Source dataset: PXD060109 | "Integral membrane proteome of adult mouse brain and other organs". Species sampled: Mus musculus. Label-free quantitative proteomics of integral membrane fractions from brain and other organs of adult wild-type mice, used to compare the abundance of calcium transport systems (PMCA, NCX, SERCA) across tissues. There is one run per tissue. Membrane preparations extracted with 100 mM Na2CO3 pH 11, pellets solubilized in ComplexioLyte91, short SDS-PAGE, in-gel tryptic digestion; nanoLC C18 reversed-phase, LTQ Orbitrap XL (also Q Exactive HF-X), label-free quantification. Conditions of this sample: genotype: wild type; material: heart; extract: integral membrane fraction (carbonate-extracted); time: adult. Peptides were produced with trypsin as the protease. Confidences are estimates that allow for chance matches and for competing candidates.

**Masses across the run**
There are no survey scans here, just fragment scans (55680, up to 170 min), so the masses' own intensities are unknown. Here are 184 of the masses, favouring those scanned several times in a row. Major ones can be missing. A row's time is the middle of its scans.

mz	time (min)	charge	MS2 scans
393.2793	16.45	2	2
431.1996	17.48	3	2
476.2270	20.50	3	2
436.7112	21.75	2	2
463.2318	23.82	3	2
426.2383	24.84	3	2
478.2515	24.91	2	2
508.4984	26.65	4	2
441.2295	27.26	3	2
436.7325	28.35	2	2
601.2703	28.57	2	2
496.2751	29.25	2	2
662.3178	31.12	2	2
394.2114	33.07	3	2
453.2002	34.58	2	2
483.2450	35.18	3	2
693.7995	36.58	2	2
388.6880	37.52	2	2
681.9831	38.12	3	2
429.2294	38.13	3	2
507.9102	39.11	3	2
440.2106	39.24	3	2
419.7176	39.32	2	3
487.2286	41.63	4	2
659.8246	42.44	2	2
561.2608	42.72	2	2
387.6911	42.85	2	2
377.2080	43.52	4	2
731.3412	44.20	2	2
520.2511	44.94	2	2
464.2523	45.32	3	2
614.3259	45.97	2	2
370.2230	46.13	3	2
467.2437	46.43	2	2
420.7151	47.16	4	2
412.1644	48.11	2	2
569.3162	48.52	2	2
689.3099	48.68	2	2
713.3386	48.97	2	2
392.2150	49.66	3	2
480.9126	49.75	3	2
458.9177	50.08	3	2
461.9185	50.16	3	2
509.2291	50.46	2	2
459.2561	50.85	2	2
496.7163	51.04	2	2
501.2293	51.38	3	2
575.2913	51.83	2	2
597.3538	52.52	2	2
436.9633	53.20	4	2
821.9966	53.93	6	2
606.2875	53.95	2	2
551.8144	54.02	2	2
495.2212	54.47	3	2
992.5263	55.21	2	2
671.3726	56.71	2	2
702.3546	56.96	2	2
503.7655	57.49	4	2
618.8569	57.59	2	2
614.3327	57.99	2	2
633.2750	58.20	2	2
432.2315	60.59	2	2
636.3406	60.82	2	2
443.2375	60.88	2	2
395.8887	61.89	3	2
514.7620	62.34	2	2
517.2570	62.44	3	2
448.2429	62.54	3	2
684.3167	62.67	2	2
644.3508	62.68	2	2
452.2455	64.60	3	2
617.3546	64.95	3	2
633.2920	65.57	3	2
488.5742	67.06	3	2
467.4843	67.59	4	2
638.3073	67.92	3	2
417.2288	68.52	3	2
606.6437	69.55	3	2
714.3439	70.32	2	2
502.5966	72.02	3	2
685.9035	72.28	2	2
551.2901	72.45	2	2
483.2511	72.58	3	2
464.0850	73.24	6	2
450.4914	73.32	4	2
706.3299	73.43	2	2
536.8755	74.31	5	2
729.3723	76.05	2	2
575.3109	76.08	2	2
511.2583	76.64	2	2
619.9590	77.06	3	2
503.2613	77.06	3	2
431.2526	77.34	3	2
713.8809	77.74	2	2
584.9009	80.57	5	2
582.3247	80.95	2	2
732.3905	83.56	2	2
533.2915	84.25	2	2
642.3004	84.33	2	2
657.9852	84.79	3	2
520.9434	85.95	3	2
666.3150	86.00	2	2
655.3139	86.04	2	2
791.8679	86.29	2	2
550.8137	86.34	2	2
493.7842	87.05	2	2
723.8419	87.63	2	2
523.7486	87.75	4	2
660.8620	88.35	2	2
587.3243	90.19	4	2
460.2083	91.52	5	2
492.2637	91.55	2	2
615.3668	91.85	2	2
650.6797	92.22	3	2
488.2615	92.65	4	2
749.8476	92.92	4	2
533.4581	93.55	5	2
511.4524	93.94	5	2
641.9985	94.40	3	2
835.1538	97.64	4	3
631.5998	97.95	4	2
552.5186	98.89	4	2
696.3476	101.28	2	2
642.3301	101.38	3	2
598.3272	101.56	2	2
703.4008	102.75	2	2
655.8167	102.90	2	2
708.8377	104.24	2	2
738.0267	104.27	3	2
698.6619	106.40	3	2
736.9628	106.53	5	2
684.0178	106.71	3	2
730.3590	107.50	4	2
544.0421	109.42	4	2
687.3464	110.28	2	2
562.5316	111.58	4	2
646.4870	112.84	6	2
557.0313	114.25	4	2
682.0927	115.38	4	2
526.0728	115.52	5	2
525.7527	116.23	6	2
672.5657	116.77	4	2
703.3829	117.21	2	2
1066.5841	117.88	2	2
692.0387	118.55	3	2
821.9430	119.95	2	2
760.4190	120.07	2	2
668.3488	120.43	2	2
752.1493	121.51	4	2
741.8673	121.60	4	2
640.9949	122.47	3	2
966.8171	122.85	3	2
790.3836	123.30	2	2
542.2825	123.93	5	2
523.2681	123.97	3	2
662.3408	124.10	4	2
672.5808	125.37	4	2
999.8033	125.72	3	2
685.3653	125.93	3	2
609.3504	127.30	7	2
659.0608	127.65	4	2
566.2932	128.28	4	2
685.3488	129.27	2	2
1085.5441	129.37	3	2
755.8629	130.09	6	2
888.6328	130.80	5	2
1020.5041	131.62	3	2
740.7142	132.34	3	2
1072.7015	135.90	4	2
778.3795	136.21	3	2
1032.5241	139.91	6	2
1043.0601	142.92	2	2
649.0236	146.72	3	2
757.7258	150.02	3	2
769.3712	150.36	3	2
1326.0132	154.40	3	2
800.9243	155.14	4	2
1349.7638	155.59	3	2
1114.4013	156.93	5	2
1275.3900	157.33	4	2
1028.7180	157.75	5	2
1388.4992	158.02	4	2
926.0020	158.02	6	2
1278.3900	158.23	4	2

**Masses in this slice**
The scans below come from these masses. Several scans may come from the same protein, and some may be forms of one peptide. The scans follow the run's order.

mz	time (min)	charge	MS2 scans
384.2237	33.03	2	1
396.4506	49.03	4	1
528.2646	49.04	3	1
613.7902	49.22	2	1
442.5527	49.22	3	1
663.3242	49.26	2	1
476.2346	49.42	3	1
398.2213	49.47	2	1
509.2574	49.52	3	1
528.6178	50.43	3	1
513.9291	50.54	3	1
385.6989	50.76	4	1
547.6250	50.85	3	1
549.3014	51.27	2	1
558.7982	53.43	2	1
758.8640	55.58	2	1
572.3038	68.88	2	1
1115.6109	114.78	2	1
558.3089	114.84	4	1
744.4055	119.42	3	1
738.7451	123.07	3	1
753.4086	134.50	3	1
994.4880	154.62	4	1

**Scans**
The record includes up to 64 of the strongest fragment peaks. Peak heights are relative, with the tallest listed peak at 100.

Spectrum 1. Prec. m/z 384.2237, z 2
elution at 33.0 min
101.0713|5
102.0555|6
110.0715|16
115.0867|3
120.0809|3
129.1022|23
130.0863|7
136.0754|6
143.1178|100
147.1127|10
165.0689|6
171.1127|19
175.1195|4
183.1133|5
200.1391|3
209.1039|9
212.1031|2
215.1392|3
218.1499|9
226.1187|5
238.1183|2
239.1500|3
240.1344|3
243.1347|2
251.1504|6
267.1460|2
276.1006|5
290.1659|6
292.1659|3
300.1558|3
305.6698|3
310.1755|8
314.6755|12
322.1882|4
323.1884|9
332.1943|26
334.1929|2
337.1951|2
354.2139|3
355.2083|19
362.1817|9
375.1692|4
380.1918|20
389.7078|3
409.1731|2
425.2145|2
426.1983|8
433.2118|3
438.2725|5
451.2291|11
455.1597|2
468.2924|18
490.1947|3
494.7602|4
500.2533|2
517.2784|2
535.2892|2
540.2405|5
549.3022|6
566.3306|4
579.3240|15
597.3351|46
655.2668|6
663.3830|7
Fragment ions: y1 +K at 147.11, y2 +A at 218.15, y3 +H at 355.21, y4 +L at 468.29, y5 +E at 597.34, b2 +GL at 171.11, b3 +E at 300.16, y1-18 at 129.10, y1-17 at 130.09, y2-18 at 200.14, y3-18 at 337.20, y5-18 at 579.32, y5-18(2+) at 290.17, a2 at 143.12, int HA at 209.10, int LE-28 at 215.14, int LE at 243.13, int LH at 251.15, int LHA at 322.19, int ELH-18 at 362.18, int ELH at 380.19, int ELHA at 451.23, imm. E at 102.06, imm. H at 110.07
Candidate: GLELHAK (98%)
Likely interfering peptide: M[+15.9949]QVDPQKYK (3+), giving b2 at 276.10, y2 at 310.18, b3 at 375.17, y3 at 438.27, b4 at 490.19, y4 at 566.33, y5 at 663.38

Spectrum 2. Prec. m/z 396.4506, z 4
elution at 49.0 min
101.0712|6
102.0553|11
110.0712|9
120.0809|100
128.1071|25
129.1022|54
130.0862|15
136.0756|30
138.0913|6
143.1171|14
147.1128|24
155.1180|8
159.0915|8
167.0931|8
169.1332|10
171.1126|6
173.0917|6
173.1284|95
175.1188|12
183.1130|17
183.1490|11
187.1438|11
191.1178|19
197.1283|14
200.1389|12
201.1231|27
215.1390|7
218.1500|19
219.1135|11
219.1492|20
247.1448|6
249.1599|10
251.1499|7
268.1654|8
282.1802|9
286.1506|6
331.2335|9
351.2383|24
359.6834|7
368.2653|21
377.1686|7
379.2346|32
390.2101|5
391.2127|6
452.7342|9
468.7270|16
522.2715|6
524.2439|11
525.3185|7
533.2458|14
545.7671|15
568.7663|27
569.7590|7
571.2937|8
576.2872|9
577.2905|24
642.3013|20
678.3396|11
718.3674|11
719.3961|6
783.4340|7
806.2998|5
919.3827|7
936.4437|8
Fragment ions: y1 +K at 147.11, y2 +A at 218.15, y3 +L at 331.23, y5 +GH at 525.32, y6 +H[+57.0215] at 719.40, y8 +GC[+57.0215] at 936.44, y8(2+) at 468.73, y9(2+) +E at 533.25, y10(2+) +A at 568.77, y11(2+) +F at 642.30, b2 +VT at 201.12, y1-18 at 129.10, y1-17 at 130.09, y2-18 at 200.14, y9-18(2+) at 524.24, b2-18 at 183.11, b3-18 at 282.18, a2 at 173.13, int FA-28 at 191.12, int FA at 219.11, int VF-28 at 219.15, int VF at 247.14, int HL at 251.15, imm. E at 102.06, imm. H at 110.07, imm. F at 120.08
Candidate: VTVFAEGC[+57.0215]H[+57.0215]GHLAK (55%); else VTVFAEGC[+57.0215]HGH[+57.0215]LAK (15%)

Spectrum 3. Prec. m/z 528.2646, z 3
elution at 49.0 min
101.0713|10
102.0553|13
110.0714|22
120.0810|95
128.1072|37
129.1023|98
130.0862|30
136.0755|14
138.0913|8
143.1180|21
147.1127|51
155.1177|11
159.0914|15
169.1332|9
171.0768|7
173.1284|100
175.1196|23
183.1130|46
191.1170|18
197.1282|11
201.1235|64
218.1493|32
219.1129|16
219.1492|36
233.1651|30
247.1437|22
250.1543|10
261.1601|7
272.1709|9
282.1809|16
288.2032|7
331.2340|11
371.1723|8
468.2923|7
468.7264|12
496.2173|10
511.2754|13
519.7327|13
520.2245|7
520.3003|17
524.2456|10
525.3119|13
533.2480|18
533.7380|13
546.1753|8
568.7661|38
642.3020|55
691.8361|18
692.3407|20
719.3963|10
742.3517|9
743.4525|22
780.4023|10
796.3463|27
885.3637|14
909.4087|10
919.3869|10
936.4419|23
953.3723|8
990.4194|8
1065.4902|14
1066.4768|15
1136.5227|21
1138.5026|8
Fragment ions: y1 +K at 147.11, y2 +A at 218.15, y3 +L at 331.23, y4 +H at 468.29, y5 +G at 525.31, y6 +H[+57.0215] at 719.40, y8 +GC[+57.0215] at 936.44, y8(2+) at 468.73, y9 +E at 1065.49, y9(2+) at 533.25, y10 +A at 1136.52, y10(2+) at 568.77, y11(2+) +F at 642.30, y12(2+) +V at 691.84, y13(2+) +T at 742.35, b2 +VT at 201.12, y1-18 at 129.10, y1-17 at 130.09, y9-18(2+) at 524.25, b2-18 at 183.11, b3-18 at 282.18, a2 at 173.13, int FA-28 at 191.12, int FA at 219.11, int VF-28 at 219.15, int VF at 247.14, imm. E at 102.06, imm. H at 110.07, imm. F at 120.08, y12(2+) isotope at 692.34
Candidate: VTVFAEGC[+57.0215]H[+57.0215]GHLAK (90%)

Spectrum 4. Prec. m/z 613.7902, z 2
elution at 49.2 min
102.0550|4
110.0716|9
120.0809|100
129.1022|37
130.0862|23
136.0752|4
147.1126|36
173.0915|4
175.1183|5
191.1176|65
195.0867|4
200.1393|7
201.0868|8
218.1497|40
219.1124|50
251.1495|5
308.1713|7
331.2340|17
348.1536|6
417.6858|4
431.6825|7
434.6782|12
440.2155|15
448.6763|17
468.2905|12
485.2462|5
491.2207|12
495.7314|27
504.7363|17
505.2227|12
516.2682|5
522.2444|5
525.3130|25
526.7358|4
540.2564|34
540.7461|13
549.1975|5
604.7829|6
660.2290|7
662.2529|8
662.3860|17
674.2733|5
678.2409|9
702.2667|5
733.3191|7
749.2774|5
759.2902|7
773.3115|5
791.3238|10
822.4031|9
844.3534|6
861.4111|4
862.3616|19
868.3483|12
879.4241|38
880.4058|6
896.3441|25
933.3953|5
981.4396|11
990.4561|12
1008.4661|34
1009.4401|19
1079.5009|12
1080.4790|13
Against scan 3, the neutral mass is about 356.21 Da lighter. The peaks in common include that scan's y1, y2, y3, y4 and y5.
Fragment ions: y1 +K at 147.11, y2 +A at 218.15, y3 +L at 331.23, y4 +H at 468.29, y5 +G at 525.31, y7 +C[+57.0215]H at 822.40, y8 +G at 879.42, y8(2+) at 440.22, y9 +E at 1008.47, y9(2+) at 504.74, y10 +A at 1079.50, y10(2+) at 540.26, b2 +FA at 219.11, b3 +E at 348.15, b6 +GC[+57.0215]H at 702.27, b7 +G at 759.29, b8 +H at 896.34, b8(2+) at 448.68, b9 +L at 1009.44, b9(2+) at 505.22, y1-18 at 129.10, y1-17 at 130.09, y2-18 at 200.14, y9-18 at 990.46, y9-18(2+) at 495.73, a2 at 191.12, a6 at 674.27, a8 at 868.35, a9 at 981.44, p-18(2+) at 604.78, int AE-28 at 173.09, int HG at 195.09, int AE at 201.09, int HL at 251.15, int GHL at 308.17, imm. E at 102.06, imm. H at 110.07, imm. F at 120.08
Candidate: FAEGC[+57.0215]HGHLAK (99%)

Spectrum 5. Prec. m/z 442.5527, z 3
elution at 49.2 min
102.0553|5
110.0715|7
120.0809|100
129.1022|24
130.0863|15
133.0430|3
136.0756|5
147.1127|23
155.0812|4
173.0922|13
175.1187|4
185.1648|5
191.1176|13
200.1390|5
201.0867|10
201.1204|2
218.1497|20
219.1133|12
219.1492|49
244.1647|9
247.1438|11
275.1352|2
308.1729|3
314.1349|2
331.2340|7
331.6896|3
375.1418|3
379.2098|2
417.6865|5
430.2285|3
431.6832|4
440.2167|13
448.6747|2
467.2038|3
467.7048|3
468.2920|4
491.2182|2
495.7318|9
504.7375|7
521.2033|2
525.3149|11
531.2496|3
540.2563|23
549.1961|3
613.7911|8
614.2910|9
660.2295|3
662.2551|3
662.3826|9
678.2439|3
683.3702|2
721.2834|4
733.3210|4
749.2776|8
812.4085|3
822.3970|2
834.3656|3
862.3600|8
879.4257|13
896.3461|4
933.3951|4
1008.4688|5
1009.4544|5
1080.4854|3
Compared with scan 4, the neutral mass is about 99.07 Da heavier. The peaks in common include scan 4's y4, y5, y7, y8, y8(2+), y9, y9(2+) and y10(2+).
Fragment ions: y1 +K at 147.11, y2 +A at 218.15, y3 +L at 331.23, y4 +H at 468.29, y5 +G at 525.31, y6(2+) +H at 331.69, y7 +C[+57.0215] at 822.40, y8 +G at 879.43, y8(2+) at 440.22, y9 +E at 1008.47, y9(2+) at 504.74, y10(2+) +A at 540.26, y11(2+) +F at 613.79, b2 +VF at 247.14, y1-18 at 129.10, y1-17 at 130.09, y2-18 at 200.14, y2-17 at 201.12, y9-18(2+) at 495.73, y10-18(2+) at 531.25, a2 at 219.15, int AE-28 at 173.09, int FA-28 at 191.12, int AE at 201.09, int FA at 219.11, int GHL at 308.17, int GHLA at 379.21, imm. E at 102.06, imm. H at 110.07, imm. F at 120.08, imm. C(cam) at 133.04, y11(2+) isotope at 614.29
Candidate: VFAEGC[+57.0215]HGHLAK (99%)

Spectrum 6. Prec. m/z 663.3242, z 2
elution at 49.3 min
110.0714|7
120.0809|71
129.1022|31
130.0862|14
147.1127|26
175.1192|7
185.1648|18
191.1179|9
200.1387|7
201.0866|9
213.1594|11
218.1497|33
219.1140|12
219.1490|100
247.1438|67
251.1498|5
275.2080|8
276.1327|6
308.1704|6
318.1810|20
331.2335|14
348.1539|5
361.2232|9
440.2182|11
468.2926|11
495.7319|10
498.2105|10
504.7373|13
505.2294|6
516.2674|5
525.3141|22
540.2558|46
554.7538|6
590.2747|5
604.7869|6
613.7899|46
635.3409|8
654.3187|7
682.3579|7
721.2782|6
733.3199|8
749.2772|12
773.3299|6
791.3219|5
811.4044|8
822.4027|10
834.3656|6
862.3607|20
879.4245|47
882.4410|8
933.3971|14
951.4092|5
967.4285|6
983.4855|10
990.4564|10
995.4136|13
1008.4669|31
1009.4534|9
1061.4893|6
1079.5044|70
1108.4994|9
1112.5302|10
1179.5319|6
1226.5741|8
Same neutral mass as scan 5, in a different charge state and at about the same time. Recurring here: scan 5's y5, y7, y8, y8(2+), y9, y9(2+), y10(2+) and y11(2+).
Fragment ions: y1 +K at 147.11, y2 +A at 218.15, y3 +L at 331.23, y4 +H at 468.29, y5 +G at 525.31, y7 +C[+57.0215]H at 822.40, y8 +G at 879.42, y8(2+) at 440.22, y9 +E at 1008.47, y9(2+) at 504.74, y10 +A at 1079.50, y10(2+) at 540.26, y11 +F at 1226.57, y11(2+) at 613.79, b2 +VF at 247.14, b3 +A at 318.18, b9 at 995.41, b9(2+) at 498.21, b10 +L at 1108.50, b10(2+) at 554.75, b11 +A at 1179.53, b11(2+) at 590.27, y1-18 at 129.10, y1-17 at 130.09, y2-18 at 200.14, y9-18 at 990.46, y9-18(2+) at 495.73, y10-18 at 1061.49, y11-18(2+) at 604.79, a2 at 219.15, p-18(2+) at 654.32, int FA-28 at 191.12, int AE at 201.09, int FA at 219.11, int HL at 251.15, int GHL at 308.17, int FAE at 348.15, imm. H at 110.07, imm. F at 120.08
Candidate: VFAEGC[+57.0215]HGHLAK (99%)

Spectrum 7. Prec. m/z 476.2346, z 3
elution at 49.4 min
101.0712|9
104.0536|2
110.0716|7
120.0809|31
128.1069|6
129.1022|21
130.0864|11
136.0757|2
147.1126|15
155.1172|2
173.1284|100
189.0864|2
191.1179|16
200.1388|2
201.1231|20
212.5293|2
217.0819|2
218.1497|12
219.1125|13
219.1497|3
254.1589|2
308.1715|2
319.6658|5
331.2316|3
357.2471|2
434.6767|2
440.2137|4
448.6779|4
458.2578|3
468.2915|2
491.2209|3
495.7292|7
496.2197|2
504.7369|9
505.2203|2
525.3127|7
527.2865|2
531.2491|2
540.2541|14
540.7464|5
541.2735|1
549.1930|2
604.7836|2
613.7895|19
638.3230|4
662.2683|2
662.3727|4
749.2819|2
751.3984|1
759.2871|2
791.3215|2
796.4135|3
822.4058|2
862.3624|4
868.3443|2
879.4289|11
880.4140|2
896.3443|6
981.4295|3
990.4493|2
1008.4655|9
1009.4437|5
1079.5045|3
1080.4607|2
Against scan 5, the neutral mass is about 101.05 Da heavier. The peaks in common include scan 5's y5, y7, y8, y8(2+), y9, y9(2+), y10(2+) and y11(2+).
Fragment ions: y1 +K at 147.11, y2 +A at 218.15, y3 +L at 331.23, y4 +H at 468.29, y5 +G at 525.31, y6 +H at 662.37, y7 +C[+57.0215] at 822.41, y8 +G at 879.43, y8(2+) at 440.21, y9 +E at 1008.47, y9(2+) at 504.74, y10 +A at 1079.50, y10(2+) at 540.25, y11(2+) +F at 613.79, b2 +TV at 201.12, y1-18 at 129.10, y1-17 at 130.09, y2-18 at 200.14, y9-18 at 990.45, y9-18(2+) at 495.73, y9-17(2+) at 496.22, y10-18(2+) at 531.25, y11-18(2+) at 604.78, a2 at 173.13, int FA-28 at 191.12, int FA at 219.11, int GHL at 308.17, imm. H at 110.07, imm. F at 120.08
Candidate: TVFAEGC[+57.0215]HGHLAK (99%)

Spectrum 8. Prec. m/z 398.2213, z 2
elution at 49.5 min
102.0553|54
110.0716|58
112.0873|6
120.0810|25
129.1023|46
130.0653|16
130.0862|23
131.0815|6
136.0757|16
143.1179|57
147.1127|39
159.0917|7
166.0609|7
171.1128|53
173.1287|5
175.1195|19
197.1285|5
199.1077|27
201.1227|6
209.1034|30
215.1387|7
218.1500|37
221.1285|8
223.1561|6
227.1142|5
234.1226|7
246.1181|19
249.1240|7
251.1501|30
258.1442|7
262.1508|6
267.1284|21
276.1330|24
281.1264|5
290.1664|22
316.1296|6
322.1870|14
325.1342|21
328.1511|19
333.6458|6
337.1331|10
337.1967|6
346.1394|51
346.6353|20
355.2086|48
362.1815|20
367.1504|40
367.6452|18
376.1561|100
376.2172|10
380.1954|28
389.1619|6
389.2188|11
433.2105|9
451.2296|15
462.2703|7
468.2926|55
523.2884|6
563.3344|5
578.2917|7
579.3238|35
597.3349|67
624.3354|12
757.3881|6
Relative to scan 1, this peptide measures about 28.00 Da heavier. Recurring here: that scan's y1, y2, y3, y4 and y5. Moved by the same mass: scan 1's b2 to 199.11, b3 to 328.15.
Fragment ions: y1 +K at 147.11, y2 +A at 218.15, y3 +H at 355.21, y4 +L at 468.29, y5 +E at 597.33, b2 +[+27.9949]-GL at 199.11, b3 +E at 328.15, b5 +LH at 578.29, y1-18 at 129.10, y1-17 at 130.09, y2-17 at 201.12, y3-18 at 337.20, y5-18 at 579.32, y5-18(2+) at 290.17, a2 at 171.11, p-18(2+) at 389.22, int LHA at 322.19, int ELH-18 at 362.18, int ELH at 380.20, int ELHA at 451.23, imm. E at 102.06, imm. H at 110.07
Candidate: [+27.9949]-GLELHAK (85%)

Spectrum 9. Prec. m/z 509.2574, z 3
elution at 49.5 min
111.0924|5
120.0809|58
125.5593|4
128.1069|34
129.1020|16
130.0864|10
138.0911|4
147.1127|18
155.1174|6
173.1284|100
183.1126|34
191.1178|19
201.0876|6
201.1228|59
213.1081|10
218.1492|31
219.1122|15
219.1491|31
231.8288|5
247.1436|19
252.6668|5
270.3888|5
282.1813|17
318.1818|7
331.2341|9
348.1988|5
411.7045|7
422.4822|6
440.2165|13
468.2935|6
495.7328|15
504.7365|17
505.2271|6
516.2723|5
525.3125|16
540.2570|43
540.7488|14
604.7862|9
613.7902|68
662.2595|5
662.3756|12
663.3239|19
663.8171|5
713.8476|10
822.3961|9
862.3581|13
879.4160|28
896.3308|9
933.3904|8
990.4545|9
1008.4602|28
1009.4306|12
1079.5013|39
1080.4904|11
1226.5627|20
Compared with scan 3, the neutral mass is about 57.02 Da lighter. The peaks in common include scan 3's b2, y1, y2, y3, y4 and y5. Shifted by that mass, divided by the ion's charge: that scan's y6 to 662.38, y8 to 879.42, y8(2+) to 440.22, y9 to 1008.46, y9(2+) to 504.74.
Fragment ions: y1 +K at 147.11, y2 +A at 218.15, y3 +L at 331.23, y4 +H at 468.29, y5 +G at 525.31, y6 +H at 662.38, y7 +C[+57.0215] at 822.40, y7(2+) at 411.70, y8 +G at 879.42, y8(2+) at 440.22, y9 +E at 1008.46, y9(2+) at 504.74, y10 +A at 1079.50, y10(2+) at 540.26, y11 +F at 1226.56, y11(2+) at 613.79, y12(2+) +V at 663.32, y13(2+) +T at 713.85, b2 +VT at 201.12, y1-18 at 129.10, y1-17 at 130.09, y9-18 at 990.45, y9-18(2+) at 495.73, y11-18(2+) at 604.79, b2-18 at 183.11, b3-18 at 282.18, a2 at 173.13, int FA-28 at 191.12, int AE at 201.09, int FA at 219.11, int VF-28 at 219.15, int VF at 247.14, int VFA at 318.18, imm. F at 120.08
Candidate: VTVFAEGC[+57.0215]HGHLAK (99%)

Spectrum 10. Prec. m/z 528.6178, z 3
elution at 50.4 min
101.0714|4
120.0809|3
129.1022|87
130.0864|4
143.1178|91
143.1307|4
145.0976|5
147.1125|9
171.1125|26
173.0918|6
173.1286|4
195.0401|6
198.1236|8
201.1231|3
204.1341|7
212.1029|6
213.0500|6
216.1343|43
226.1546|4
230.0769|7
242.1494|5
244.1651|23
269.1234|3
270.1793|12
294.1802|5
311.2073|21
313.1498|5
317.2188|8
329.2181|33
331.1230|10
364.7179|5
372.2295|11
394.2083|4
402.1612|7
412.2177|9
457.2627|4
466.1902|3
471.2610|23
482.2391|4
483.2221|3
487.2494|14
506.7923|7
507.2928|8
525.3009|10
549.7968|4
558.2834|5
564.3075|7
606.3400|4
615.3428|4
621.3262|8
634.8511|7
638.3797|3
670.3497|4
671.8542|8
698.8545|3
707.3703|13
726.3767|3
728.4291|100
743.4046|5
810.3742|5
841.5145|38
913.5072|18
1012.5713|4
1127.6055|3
Fragment ions: y1 +K at 147.11, y2 +P at 244.17, y5 +DGA at 487.25, y6 +K at 615.34, y7 +Q at 743.40, y9 +GI at 913.51, y9(2+) at 457.26, y10 +V at 1012.57, y10(2+) at 506.79, y11 +D at 1127.61, y11(2+) at 564.31, y12(2+) +N at 621.33, y13(2+) +T at 671.85, y14(2+) +A at 707.37, b2 +GI at 171.11, b3 +A at 242.15, y1-18 at 129.10, y1-17 at 130.09, y2-18 at 226.15, y7-17 at 726.38, y14-17(2+) at 698.85, a2 at 143.12, int VGI at 270.18, int TND at 331.12, int ATND at 402.16, imm. Q at 101.07, y10(2+) isotope at 507.29
Candidate: GIATNDVGIQKDGAPK (99%)
Likely interfering peptide: SKLPNTVLGK (2+), giving y2 at 204.13, b2 at 216.13, y3 at 317.22, b3 at 329.22, y7 at 728.43, y8 at 841.51

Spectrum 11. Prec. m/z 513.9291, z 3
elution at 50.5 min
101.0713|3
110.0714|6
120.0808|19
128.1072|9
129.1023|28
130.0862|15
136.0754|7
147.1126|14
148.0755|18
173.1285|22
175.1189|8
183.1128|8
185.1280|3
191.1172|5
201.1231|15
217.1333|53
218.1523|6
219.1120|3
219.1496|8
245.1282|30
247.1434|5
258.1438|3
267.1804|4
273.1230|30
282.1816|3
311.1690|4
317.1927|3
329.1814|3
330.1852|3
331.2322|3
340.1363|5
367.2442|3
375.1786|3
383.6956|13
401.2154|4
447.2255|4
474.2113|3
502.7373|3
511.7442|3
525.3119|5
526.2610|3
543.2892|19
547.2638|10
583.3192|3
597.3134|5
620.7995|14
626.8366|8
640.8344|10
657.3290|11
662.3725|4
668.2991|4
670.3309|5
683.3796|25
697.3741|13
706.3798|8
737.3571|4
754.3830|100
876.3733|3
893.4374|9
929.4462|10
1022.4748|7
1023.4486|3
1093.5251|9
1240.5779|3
Against scan 9, this peptide measures about 14.02 Da heavier. Recurring here: scan 9's b2, y1, y2, y3, y5 and y6. Shifted by that mass, divided by the ion's charge: that scan's y8 to 893.44, y8(2+) to 447.23, y9 to 1022.47, y9(2+) to 511.74, y10 to 1093.53.
Fragment ions: y1 +K at 147.11, y2 +A at 218.15, y3 +L at 331.23, y5 +GH at 525.31, y6 +H at 662.37, y8 +GC[+71.0371] at 893.44, y8(2+) at 447.23, y9 +E at 1022.47, y9(2+) at 511.74, y10 +A at 1093.53, y10(2+) at 547.26, y11 +F at 1240.58, y11(2+) at 620.80, y12(2+) +V at 670.33, b2 +VT at 201.12, y1-18 at 129.10, y1-17 at 130.09, y9-18(2+) at 502.74, b2-18 at 183.11, b3-18 at 282.18, a2 at 173.13, imm. H at 110.07, imm. F at 120.08
Candidate: VTVFAEGC[+71.0371]HGHLAK (75%)

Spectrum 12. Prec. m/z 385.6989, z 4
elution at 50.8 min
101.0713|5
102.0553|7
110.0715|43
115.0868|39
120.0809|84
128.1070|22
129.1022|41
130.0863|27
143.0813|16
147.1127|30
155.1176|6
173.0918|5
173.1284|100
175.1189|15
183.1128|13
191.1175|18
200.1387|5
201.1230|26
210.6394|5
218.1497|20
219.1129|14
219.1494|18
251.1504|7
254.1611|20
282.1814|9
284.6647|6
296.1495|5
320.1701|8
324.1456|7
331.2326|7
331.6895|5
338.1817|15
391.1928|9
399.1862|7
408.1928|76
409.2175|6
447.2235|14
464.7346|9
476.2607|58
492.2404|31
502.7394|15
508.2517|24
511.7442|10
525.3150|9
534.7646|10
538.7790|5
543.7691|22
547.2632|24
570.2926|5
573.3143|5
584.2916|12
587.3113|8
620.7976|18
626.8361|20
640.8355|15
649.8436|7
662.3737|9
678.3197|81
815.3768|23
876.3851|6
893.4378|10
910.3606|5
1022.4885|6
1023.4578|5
Compared with scan 9, the neutral mass is about 14.02 Da heavier. Shared peaks include scan 9's b2, y1, y2, y3, y5 and y6. Shifted by that mass, divided by the ion's charge: scan 9's y8 to 893.44, y8(2+) to 447.22, y9 to 1022.49, y9(2+) to 511.74, y10(2+) to 547.26.
Fragment ions: y1 +K at 147.11, y2 +A at 218.15, y3 +L at 331.23, y5 +GH at 525.32, y6 +H at 662.37, y6(2+) at 331.69, y8 +GC[+71.0371] at 893.44, y8(2+) at 447.22, y9 +E at 1022.49, y9(2+) at 511.74, y10(2+) +A at 547.26, y11(2+) +F at 620.80, b2 +VT at 201.12, y1-18 at 129.10, y1-17 at 130.09, y2-18 at 200.14, y9-18(2+) at 502.74, b2-18 at 183.11, b3-18 at 282.18, a2 at 173.13, imm. E at 102.06, imm. H at 110.07, imm. F at 120.08
Candidate: VTVFAEGC[+71.0371]HGHLAK (75%)

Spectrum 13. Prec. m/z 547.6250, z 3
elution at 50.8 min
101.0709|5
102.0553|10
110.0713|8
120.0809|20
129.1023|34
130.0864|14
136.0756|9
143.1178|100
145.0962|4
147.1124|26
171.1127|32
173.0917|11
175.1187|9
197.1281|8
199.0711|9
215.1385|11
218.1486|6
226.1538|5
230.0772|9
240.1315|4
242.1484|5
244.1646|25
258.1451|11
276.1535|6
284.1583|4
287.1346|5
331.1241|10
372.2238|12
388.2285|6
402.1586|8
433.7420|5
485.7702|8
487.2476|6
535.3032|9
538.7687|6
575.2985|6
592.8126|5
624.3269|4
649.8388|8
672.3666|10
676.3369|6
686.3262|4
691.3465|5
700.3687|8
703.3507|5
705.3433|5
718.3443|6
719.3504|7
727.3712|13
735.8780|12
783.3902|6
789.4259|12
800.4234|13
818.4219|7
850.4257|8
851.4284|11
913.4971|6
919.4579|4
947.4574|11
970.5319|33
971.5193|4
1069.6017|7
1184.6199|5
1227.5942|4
Compared with scan 10, the neutral mass is about 57.02 Da heavier. Recurring here: that scan's b2, b3, y1, y2 and y5. Shifted by that mass, divided by the ion's charge: that scan's y6 to 672.37, y7 to 800.42, y9 to 970.53, y9(2+) to 485.77, y10 to 1069.60.
Fragment ions: y1 +K at 147.11, y2 +P at 244.16, y4 +GA at 372.22, y5 +D at 487.25, y6 +K[+57.0215] at 672.37, y7 +Q at 800.42, y8 +I at 913.50, y9 +G at 970.53, y9(2+) at 485.77, y10 +V at 1069.60, y10(2+) at 535.30, y11 +D at 1184.62, y11(2+) at 592.81, y12(2+) +N at 649.84, y13(2+) +T at 700.37, y14(2+) +A at 735.88, b2 +GI at 171.11, b3 +A at 242.15, y1-18 at 129.10, y1-17 at 130.09, y2-18 at 226.15, y7-17 at 783.39, y13-18(2+) at 691.35, y14-17(2+) at 727.37, a2 at 143.12, int AT-28 at 145.10, int AT at 173.09, int ND at 230.08, int ATN at 287.13, int TND at 331.12, int ATND at 402.16, imm. Q at 101.07
Candidate: GIATNDVGIQK[+57.0215]DGAPK (90%)

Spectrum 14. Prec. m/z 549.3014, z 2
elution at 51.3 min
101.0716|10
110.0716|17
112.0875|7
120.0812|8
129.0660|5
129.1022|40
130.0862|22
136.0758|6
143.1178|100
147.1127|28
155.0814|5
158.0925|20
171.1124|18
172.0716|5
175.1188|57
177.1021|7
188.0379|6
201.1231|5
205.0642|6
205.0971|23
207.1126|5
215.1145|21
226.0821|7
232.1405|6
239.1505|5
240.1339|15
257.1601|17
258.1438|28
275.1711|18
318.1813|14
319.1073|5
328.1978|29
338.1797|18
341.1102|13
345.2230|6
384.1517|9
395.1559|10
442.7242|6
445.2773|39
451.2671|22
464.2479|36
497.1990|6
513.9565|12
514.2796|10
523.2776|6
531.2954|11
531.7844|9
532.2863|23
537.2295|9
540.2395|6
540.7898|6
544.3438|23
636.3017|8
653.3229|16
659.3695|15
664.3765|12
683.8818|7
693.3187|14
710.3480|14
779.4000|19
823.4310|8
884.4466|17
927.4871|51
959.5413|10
Against scan 10, the neutral mass is about 486.24 Da lighter. Recurring here: that scan's b2 and y1. Moved by the same mass, divided by the ion's charge: that scan's y14(2+) to 464.25 (y9(2+) here).
Fragment ions: y1 +K at 147.11, y2 +Q at 275.17, y4 +GI at 445.28, y5 +V at 544.34, y6 +D at 659.37, y9 +AT[-18.0106]N at 927.49, y9(2+) at 464.25, b2 +GI at 171.11, b7 at 653.32, b8 +G at 710.35, b9 +I at 823.43, y1-18 at 129.10, y1-17 at 130.09, y2-18 at 257.16, y2-17 at 258.14, b6-17 at 537.23, b7-17 at 636.30, b8-17 at 693.32, a2 at 143.12, p-17(2+) at 540.79, int AT[-18.0106] at 155.08, int AT[-18.0106]ND at 384.15, imm. Q at 101.07
Candidate: GIAT[-18.0106]NDVGIQK (80%); else GIATND[-18.0106]VGIQK (5%)

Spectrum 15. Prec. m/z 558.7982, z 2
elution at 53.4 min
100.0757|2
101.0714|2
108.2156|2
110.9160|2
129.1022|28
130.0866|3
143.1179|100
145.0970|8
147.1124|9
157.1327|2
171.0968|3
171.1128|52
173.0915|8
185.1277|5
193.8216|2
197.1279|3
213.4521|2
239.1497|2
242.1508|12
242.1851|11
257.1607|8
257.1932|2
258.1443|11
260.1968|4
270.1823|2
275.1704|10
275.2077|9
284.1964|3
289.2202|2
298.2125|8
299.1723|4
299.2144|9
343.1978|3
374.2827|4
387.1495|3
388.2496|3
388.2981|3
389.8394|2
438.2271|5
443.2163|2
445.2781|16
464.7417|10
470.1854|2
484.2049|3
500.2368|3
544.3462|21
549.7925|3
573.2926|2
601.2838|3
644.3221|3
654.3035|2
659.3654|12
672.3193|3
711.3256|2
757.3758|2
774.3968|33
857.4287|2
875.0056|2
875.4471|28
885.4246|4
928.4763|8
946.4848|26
Relative to scan 10, this peptide measures about 467.25 Da lighter. The peaks in common include scan 10's b2, b3 and y1. Shifted by that mass, divided by the ion's charge: scan 10's y13(2+) to 438.23 (y8(2+) here).
Fragment ions: y1 +K at 147.11, y2 +Q at 275.17, y3 +I at 388.25, y4 +G at 445.28, y5 +V at 544.35, y6 +D at 659.37, y7 +N[+0.9840] at 774.40, y8 +T at 875.45, y8(2+) at 438.23, y9 +A at 946.48, b2 +GI at 171.11, b3 +A at 242.15, b4 +T at 343.20, b7 +N[+0.9840]DV at 672.32, y1-18 at 129.10, y1-17 at 130.09, y2-18 at 257.16, y2-17 at 258.14, y7-17 at 757.38, y8-18 at 857.43, y9-18 at 928.48, y9-18(2+) at 464.74, b7-18 at 654.30, b8-18 at 711.33, a2 at 143.12, a7 at 644.32, p-18(2+) at 549.79, int AT-28 at 145.10, int IA-28 at 157.13, int AT at 173.09, int IA at 185.13, int VGI at 270.18, int GIQ at 299.17, int N[+0.9840]DVG at 387.15, imm. Q at 101.07
Candidate: GIATN[+0.9840]DVGIQK (99%)

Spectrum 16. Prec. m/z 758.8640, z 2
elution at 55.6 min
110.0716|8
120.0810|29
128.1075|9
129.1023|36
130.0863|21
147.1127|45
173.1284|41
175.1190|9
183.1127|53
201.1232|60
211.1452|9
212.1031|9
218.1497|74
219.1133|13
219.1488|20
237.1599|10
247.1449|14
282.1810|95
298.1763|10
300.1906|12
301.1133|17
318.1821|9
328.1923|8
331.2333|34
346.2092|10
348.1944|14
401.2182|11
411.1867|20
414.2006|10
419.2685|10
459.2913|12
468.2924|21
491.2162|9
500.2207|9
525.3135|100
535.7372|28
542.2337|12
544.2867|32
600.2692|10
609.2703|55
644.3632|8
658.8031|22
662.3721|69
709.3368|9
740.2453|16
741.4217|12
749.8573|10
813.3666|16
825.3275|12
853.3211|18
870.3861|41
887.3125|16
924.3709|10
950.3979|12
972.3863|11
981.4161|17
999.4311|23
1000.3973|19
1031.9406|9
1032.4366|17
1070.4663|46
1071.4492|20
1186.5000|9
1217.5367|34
Against scan 9, this peptide measures about 9.04 Da lighter. Recurring here: that scan's b2, y1, y2, y3, y4, y5 and y6. Shifted by that mass, divided by the ion's charge: scan 9's y7 to 813.37, y8 to 870.39, y9 to 999.43, y9(2+) to 500.22, y10 to 1070.47.
Fragment ions: y1 +K at 147.11, y2 +A at 218.15, y3 +L at 331.23, y4 +H at 468.29, y5 +G at 525.31, y6 +H at 662.37, y7 +C[+47.9847] at 813.37, y8 +G at 870.39, y9 +E at 999.43, y9(2+) at 500.22, y10 +A at 1070.47, y10(2+) at 535.74, y11 +F at 1217.54, y11(2+) at 609.27, y12(2+) +V at 658.80, b2 +VT at 201.12, b3 +V at 300.19, b11 at 1186.50, y1-18 at 129.10, y1-17 at 130.09, y9-18 at 981.42, y9-18(2+) at 491.22, y11-18(2+) at 600.27, b2-18 at 183.11, b3-18 at 282.18, a2 at 173.13, p-18(2+) at 749.86, int FA at 219.11, int VF-28 at 219.15, int VF at 247.14, int VFA at 318.18, int TVF at 348.19, imm. H at 110.07, imm. F at 120.08
Candidate: VTVFAEGC[+47.9847]HGHLAK (90%)

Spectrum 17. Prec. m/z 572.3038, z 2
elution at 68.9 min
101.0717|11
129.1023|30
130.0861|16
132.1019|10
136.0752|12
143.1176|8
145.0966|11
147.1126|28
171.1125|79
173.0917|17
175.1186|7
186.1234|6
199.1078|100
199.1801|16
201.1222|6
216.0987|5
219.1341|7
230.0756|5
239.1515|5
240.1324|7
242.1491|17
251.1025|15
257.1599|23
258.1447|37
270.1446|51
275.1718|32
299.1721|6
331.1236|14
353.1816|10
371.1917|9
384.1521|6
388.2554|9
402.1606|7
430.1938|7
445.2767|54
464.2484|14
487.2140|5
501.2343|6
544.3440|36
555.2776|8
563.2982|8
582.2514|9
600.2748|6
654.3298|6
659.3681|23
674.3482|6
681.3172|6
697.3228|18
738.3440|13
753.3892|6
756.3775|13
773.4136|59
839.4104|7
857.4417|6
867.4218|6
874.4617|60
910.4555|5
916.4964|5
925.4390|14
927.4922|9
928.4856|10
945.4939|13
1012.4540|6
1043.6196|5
Relative to scan 15, this peptide measures about 27.01 Da heavier. Shared peaks include that scan's y1, y2, y3, y4, y5 and y6.
Fragment ions: y1 +K at 147.11, y2 +Q at 275.17, y3 +I at 388.26, y4 +G at 445.28, y5 +V at 544.34, y6 +D at 659.37, y7 +N at 773.41, y8 +T at 874.46, y9 +A at 945.49, b2 +[+27.9949]-GI at 199.11, b3 +A at 270.14, b4 +T at 371.19, y1-18 at 129.10, y1-17 at 130.09, y2-18 at 257.16, y2-17 at 258.14, y8-17 at 857.44, y9-18 at 927.49, y9-18(2+) at 464.25, b4-18 at 353.18, b6-18 at 582.25, b7-18 at 681.32, b8-18 at 738.34, a2 at 171.11, a3 at 242.15, p-18(2+) at 563.30, int AT-28 at 145.10, int AT at 173.09, int TN at 216.10, int ND at 230.08, int GIQ at 299.17, int TND at 331.12, int ATND at 402.16, int TNDV at 430.19, imm. Q at 101.07
Candidate: [+27.9949]-GIATNDVGIQK (90%)

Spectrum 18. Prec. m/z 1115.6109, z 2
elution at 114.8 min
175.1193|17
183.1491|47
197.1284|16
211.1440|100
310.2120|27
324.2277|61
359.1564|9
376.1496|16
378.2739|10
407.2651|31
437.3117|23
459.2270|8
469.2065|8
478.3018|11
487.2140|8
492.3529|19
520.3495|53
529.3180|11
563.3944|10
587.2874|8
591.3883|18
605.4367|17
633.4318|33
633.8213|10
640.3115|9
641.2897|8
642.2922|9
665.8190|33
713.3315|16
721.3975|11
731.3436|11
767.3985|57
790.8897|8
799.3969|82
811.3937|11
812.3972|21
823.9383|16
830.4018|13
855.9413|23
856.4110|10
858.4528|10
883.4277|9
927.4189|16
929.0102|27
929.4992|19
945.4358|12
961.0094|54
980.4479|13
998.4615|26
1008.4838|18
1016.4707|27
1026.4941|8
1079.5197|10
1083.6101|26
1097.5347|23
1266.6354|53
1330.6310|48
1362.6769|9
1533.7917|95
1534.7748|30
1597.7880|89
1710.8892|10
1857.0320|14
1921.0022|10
Fragment ions: y1 +R at 175.12, y6 at 721.40, y7 +H at 858.45, y11 at 1330.63, y11(2+) at 665.82, y14 +PGL at 1597.79, y14(2+) at 799.40, y15(2+) +L at 855.94, y17 +PI at 1921.00, y17(2+) at 961.01, b2 +IP at 211.14, b3 +V at 310.21, b4 +P at 407.27, b5 +I at 520.35, b6 +L at 633.43, y11-64 at 1266.64, y11-64(2+) at 633.82, y14-64 at 1533.79, y14-64(2+) at 767.40, y14-17(2+) at 790.89, y15-64(2+) at 823.94, y17-64(2+) at 929.01, a2 at 183.15, a5 at 492.35, a6 at 605.44, p-64(2+) at 1083.61, int PV at 197.13, int PIL at 324.23, int PILPG at 478.30, int PILPGL at 591.39
Candidate: IPVPILPGLPM[+15.9949]NNHGNYIVR (90%)

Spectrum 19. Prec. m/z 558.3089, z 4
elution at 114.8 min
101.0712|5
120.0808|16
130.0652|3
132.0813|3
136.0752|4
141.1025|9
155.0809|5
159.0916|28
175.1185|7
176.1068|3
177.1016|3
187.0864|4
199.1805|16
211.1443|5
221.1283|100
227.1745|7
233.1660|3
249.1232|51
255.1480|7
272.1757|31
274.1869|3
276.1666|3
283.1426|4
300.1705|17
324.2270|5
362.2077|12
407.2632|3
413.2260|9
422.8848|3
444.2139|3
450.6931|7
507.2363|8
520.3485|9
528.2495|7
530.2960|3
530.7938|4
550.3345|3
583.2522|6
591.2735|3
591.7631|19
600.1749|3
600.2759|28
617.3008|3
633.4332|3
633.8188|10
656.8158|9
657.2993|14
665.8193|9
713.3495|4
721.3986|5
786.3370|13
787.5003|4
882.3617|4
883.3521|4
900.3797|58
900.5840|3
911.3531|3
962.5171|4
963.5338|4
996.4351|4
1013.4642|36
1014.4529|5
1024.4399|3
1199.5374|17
Same neutral mass as scan 18, at another charge and at about the same time. Shared peaks include that scan's b2, b4, b5, b6, y1, y6 and y11(2+).
Fragment ions: y1 +R at 175.12, y2 +V at 274.19, y4 +YI at 550.33, y6 +GN at 721.40, y11(2+) at 665.82, y11(3+) at 444.21, b2 +IP at 211.14, b4 +VP at 407.26, b5 +I at 520.35, b6 +L at 633.43, b8 +PG at 787.50, b9 +L at 900.58, y11-64(2+) at 633.82, y11-17(2+) at 657.30, imm. Y at 136.08
Candidate: IPVPILPGLPM[+15.9949]NNHGNYIVR (90%)
Likely interfering peptide: TFLIWINEEDHTR (3+), giving b2 at 249.12, y2 at 276.17, b3 at 362.21, y3 at 413.23, y4 at 528.25, y6 at 786.34, y7 at 900.38, y8 at 1013.46, y9 at 1199.54

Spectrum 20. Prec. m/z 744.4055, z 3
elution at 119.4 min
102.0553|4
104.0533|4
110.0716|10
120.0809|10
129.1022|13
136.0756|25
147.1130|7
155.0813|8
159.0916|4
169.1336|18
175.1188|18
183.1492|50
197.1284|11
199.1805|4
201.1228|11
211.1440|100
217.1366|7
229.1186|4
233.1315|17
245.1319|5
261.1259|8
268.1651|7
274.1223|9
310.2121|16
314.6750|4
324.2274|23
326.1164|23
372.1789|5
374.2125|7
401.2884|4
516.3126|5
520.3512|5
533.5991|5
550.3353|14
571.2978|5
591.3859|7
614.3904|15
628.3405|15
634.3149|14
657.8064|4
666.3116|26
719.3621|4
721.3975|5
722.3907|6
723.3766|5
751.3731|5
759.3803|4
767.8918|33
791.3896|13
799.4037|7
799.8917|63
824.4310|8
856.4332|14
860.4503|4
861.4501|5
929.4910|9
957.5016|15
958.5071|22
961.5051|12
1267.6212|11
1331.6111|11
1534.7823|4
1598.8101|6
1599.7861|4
Fragment ions: y1 +R at 175.12, y4 +YIV at 550.34, y6 +GN at 721.40, y11 at 1331.61, y11(2+) at 666.31, y14(2+) +PGL at 799.89, y15(2+) +L at 856.43, y17(2+) +PI at 961.51, b2 +IP at 211.14, b3 +V at 310.21, b5 +PI at 520.35, y11-64 at 1267.62, y11-64(2+) at 634.31, y14-64 at 1534.78, y14-64(2+) at 767.89, y15-64(2+) at 824.43, a2 at 183.15, int PG at 155.08, int PV-28 at 169.13, int PV at 197.13, int LPG at 268.17, int PIL at 324.23, int PILPGL at 591.39, imm. M at 104.05, imm. H at 110.07, imm. Y at 136.08
Candidate: IPVPILPGLPM[+15.9949]N[+0.9840]NHGNYIVR (35%); else IPVPILPGLPM[+15.9949]NN[+0.9840]HGNYIVR (25%); else IPVPILPGLPM[+15.9949]NNHGN[+0.9840]YIVR (25%)

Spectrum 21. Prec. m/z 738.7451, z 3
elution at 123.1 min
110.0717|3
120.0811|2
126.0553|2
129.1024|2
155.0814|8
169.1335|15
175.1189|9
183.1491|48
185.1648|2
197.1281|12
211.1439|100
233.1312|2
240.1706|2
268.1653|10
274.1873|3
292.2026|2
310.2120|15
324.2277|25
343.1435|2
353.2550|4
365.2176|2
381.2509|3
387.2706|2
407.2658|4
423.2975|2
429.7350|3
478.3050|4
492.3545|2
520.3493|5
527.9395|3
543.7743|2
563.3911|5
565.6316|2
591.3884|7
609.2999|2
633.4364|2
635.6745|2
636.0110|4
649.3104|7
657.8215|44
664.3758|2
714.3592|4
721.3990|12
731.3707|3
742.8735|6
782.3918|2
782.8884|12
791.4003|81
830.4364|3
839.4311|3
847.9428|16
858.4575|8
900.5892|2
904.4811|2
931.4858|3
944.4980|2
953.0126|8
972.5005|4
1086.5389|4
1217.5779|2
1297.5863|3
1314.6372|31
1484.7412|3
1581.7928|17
Compared with scan 19, this peptide measures about 15.99 Da lighter. The peaks in common include that scan's b2, b4, b5, b6, b9, y1, y2 and y6. Moved by the same mass, divided by the ion's charge: that scan's y11(2+) to 657.82.
Fragment ions: y1 +R at 175.12, y2 +V at 274.19, y3 +I at 387.27, y5 +NY at 664.38, y6 +G at 721.40, y7 +H at 858.46, y7(2+) at 429.74, y8 +N at 972.50, y9 +N at 1086.54, y9(2+) at 543.77, y10 +M at 1217.58, y10(2+) at 609.30, y11 +P at 1314.64, y11(2+) at 657.82, y12(2+) +L at 714.36, y13 +G at 1484.74, y13(2+) at 742.87, y14 +P at 1581.79, y14(2+) at 791.40, y15(2+) +L at 847.94, y16(2+) +I at 904.48, y17(2+) +P at 953.01, y17(3+) at 635.67, b2 +IP at 211.14, b3 +V at 310.21, b4 +P at 407.27, b5 +I at 520.35, b6 +L at 633.44, b9 +PGL at 900.59, y11-17(2+) at 649.31, y14-17(2+) at 782.89, y15-17(2+) at 839.43, y17-17(2+) at 944.50, b3-18 at 292.20, a2 at 183.15, a5 at 492.35, int PG at 155.08, int PV-28 at 169.13, int PV at 197.13, int LPG at 268.17, int PIL at 324.23, int PMN at 343.14, int PGLP at 365.22, int ILPG at 381.25, int VPIL at 423.30, int PILPG at 478.31, int PILPGL at 591.39, imm. H at 110.07, y17(3+) isotope at 636.01
Candidate: IPVPILPGLPMNNHGNYIVR (99%)

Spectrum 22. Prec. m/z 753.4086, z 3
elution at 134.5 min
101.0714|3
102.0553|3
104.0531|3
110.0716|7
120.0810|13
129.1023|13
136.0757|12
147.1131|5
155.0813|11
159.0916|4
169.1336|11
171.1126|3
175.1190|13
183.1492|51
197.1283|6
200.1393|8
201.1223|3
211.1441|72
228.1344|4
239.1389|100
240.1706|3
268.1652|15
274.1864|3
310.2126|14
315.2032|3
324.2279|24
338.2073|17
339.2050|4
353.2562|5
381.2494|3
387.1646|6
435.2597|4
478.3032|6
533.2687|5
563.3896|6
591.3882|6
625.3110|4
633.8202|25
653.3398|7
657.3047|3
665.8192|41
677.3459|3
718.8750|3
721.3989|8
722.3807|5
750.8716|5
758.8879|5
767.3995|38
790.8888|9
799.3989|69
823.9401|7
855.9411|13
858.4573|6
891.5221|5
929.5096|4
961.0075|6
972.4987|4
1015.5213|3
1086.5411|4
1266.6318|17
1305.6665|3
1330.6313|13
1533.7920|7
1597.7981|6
Against scan 18, this peptide measures about 28.00 Da heavier. Recurring here: that scan's y6, y7, y11, y11(2+), y14, y14(2+), y15(2+) and y17(2+). Shifted by that mass: that scan's b2 to 239.14, b3 to 338.21, b4 to 435.26.
Fragment ions: y1 +R at 175.12, y2 +V at 274.19, y6 at 721.40, y7 +H at 858.46, y8 +N at 972.50, y9 +N at 1086.54, y11 +PM[+15.9949] at 1330.63, y11(2+) at 665.82, y13(2+) +GL at 750.87, y14 +P at 1597.80, y14(2+) at 799.40, y15(2+) +L at 855.94, y17(2+) +PI at 961.01, b2 +[+27.9949]-IP at 239.14, b3 +V at 338.21, b4 +P at 435.26, y11-64 at 1266.63, y11-64(2+) at 633.82, y11-17(2+) at 657.30, y13-64(2+) at 718.88, y14-64 at 1533.79, y14-64(2+) at 767.40, y14-17(2+) at 790.89, y15-64(2+) at 823.94, a2 at 211.14, a3 at 310.21, int PG at 155.08, int PV-28 at 169.13, int GL at 171.11, int PV at 197.13, int LPG at 268.17, int PIL at 324.23, int ILPG at 381.25, int PILPG at 478.30, int PILPGL at 591.39, imm. M at 104.05, imm. H at 110.07, imm. Y at 136.08
Candidate: [+27.9949]-IPVPILPGLPM[+15.9949]NNHGNYIVR (80%)

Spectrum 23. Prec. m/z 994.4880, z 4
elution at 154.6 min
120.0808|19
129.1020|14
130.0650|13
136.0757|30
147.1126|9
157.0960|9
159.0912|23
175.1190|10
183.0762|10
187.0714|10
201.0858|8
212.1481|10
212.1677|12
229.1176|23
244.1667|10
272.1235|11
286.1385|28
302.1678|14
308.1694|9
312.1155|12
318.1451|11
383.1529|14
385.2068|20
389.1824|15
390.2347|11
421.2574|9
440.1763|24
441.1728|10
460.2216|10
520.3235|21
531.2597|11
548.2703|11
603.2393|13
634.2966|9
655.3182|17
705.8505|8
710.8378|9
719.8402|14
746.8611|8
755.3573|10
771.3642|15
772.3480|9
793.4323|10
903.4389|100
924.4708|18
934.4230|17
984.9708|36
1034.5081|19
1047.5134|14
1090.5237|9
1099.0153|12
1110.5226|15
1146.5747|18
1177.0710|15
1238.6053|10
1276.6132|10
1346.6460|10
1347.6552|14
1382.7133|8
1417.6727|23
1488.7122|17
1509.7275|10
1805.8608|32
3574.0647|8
Fragment ions: y1 +K at 147.11, y4 +GSV at 390.23, y6 +ED at 634.30, y7 +H at 771.36, y8 +Y at 934.42, y9 +L at 1047.51, y10 +V at 1146.57, y12 +AE at 1346.65, y13 +A at 1417.67, y14 +A at 1488.71, y17 +PGY at 1805.86, y17(2+) at 903.44, y18(2+) +Y at 984.97, y19(2+) +V at 1034.51, y20(2+) +E at 1099.02, y22(2+) +GV at 1177.07, b3 +LGH at 308.17, b4 +L at 421.26, b5 +V at 520.32, b7 +SW at 793.43, b8 +M at 924.47, b10 +GE at 1110.52, b11 +Q at 1238.61, b12(2+) +A at 655.32, b13(2+) +E at 719.84, b14 +A at 1509.73, b14(2+) at 755.36, y1-18 at 129.10, y20-17(2+) at 1090.52, b13-18(2+) at 710.84, b14-17(2+) at 746.86, int GV at 157.10, int AE-18 at 183.08, int GE at 187.07, int AE at 201.09, int VE at 229.12, int AEA at 272.12, int GVE at 286.14, int YPG at 318.15, int AEAL at 385.21, int PGYA at 389.18, imm. Y at 136.08, imm. W at 159.09, y12 isotope at 1347.66
Candidate: LGHLVSWMGEQAEALGVEVYPGYAAAEVLYHEDGSVK (99%)

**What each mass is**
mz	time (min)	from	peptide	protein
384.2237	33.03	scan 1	GLELHAK	Etfdh
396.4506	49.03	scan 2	VTVFAEGC[+57.0215]H[+57.0215]GHLAK (uncertain)	Etfdh, if the peptide is right
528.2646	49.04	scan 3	VTVFAEGC[+57.0215]H[+57.0215]GHLAK	Etfdh
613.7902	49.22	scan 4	FAEGC[+57.0215]HGHLAK	Etfdh
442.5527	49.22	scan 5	VFAEGC[+57.0215]HGHLAK	Etfdh
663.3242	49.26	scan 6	VFAEGC[+57.0215]HGHLAK	Etfdh
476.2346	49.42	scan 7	TVFAEGC[+57.0215]HGHLAK	Etfdh
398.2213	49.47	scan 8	[+27.9949]-GLELHAK	Etfdh
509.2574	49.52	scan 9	VTVFAEGC[+57.0215]HGHLAK	Etfdh
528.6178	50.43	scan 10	GIATNDVGIQKDGAPK	Etfdh
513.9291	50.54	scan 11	VTVFAEGC[+71.0371]HGHLAK (uncertain)	Etfdh, if the peptide is right
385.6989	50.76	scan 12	VTVFAEGC[+71.0371]HGHLAK (uncertain)	Etfdh, if the peptide is right
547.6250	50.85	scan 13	GIATNDVGIQK[+57.0215]DGAPK	Etfdh
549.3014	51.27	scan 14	GIAT[-18.0106]NDVGIQK (site uncertain)	Etfdh
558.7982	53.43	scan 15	GIATN[+0.9840]DVGIQK	Etfdh
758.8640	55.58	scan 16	VTVFAEGC[+47.9847]HGHLAK	Etfdh
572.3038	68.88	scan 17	[+27.9949]-GIATNDVGIQK	Etfdh
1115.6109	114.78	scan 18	IPVPILPGLPM[+15.9949]NNHGNYIVR	Etfdh
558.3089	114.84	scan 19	IPVPILPGLPM[+15.9949]NNHGNYIVR	Etfdh
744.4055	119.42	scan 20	IPVPILPGLPM[+15.9949]N[+0.9840]NHGNYIVR (site uncertain)	Etfdh
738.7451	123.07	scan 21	IPVPILPGLPMNNHGNYIVR	Etfdh
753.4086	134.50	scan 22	[+27.9949]-IPVPILPGLPM[+15.9949]NNHGNYIVR (uncertain)	Etfdh, if the peptide is right
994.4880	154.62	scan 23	LGHLVSWMGEQAEALGVEVYPGYAAAEVLYHEDGSVK	Etfdh

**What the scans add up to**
- Scans 1, 3, 4, 5, 6, 7, 8, 9, 10, 13, 14, 15, 16, 17, 18, 19, 20, 21 and 23: 9 peptides of Electron transfer flavoprotein-ubiquinone oxidoreductase, mitochondrial (Etfdh, Q921G7). These scans cover residues 155-227 and 233-253 of its 616 residues. Scans 2, 11, 12 and 22 may belong here too.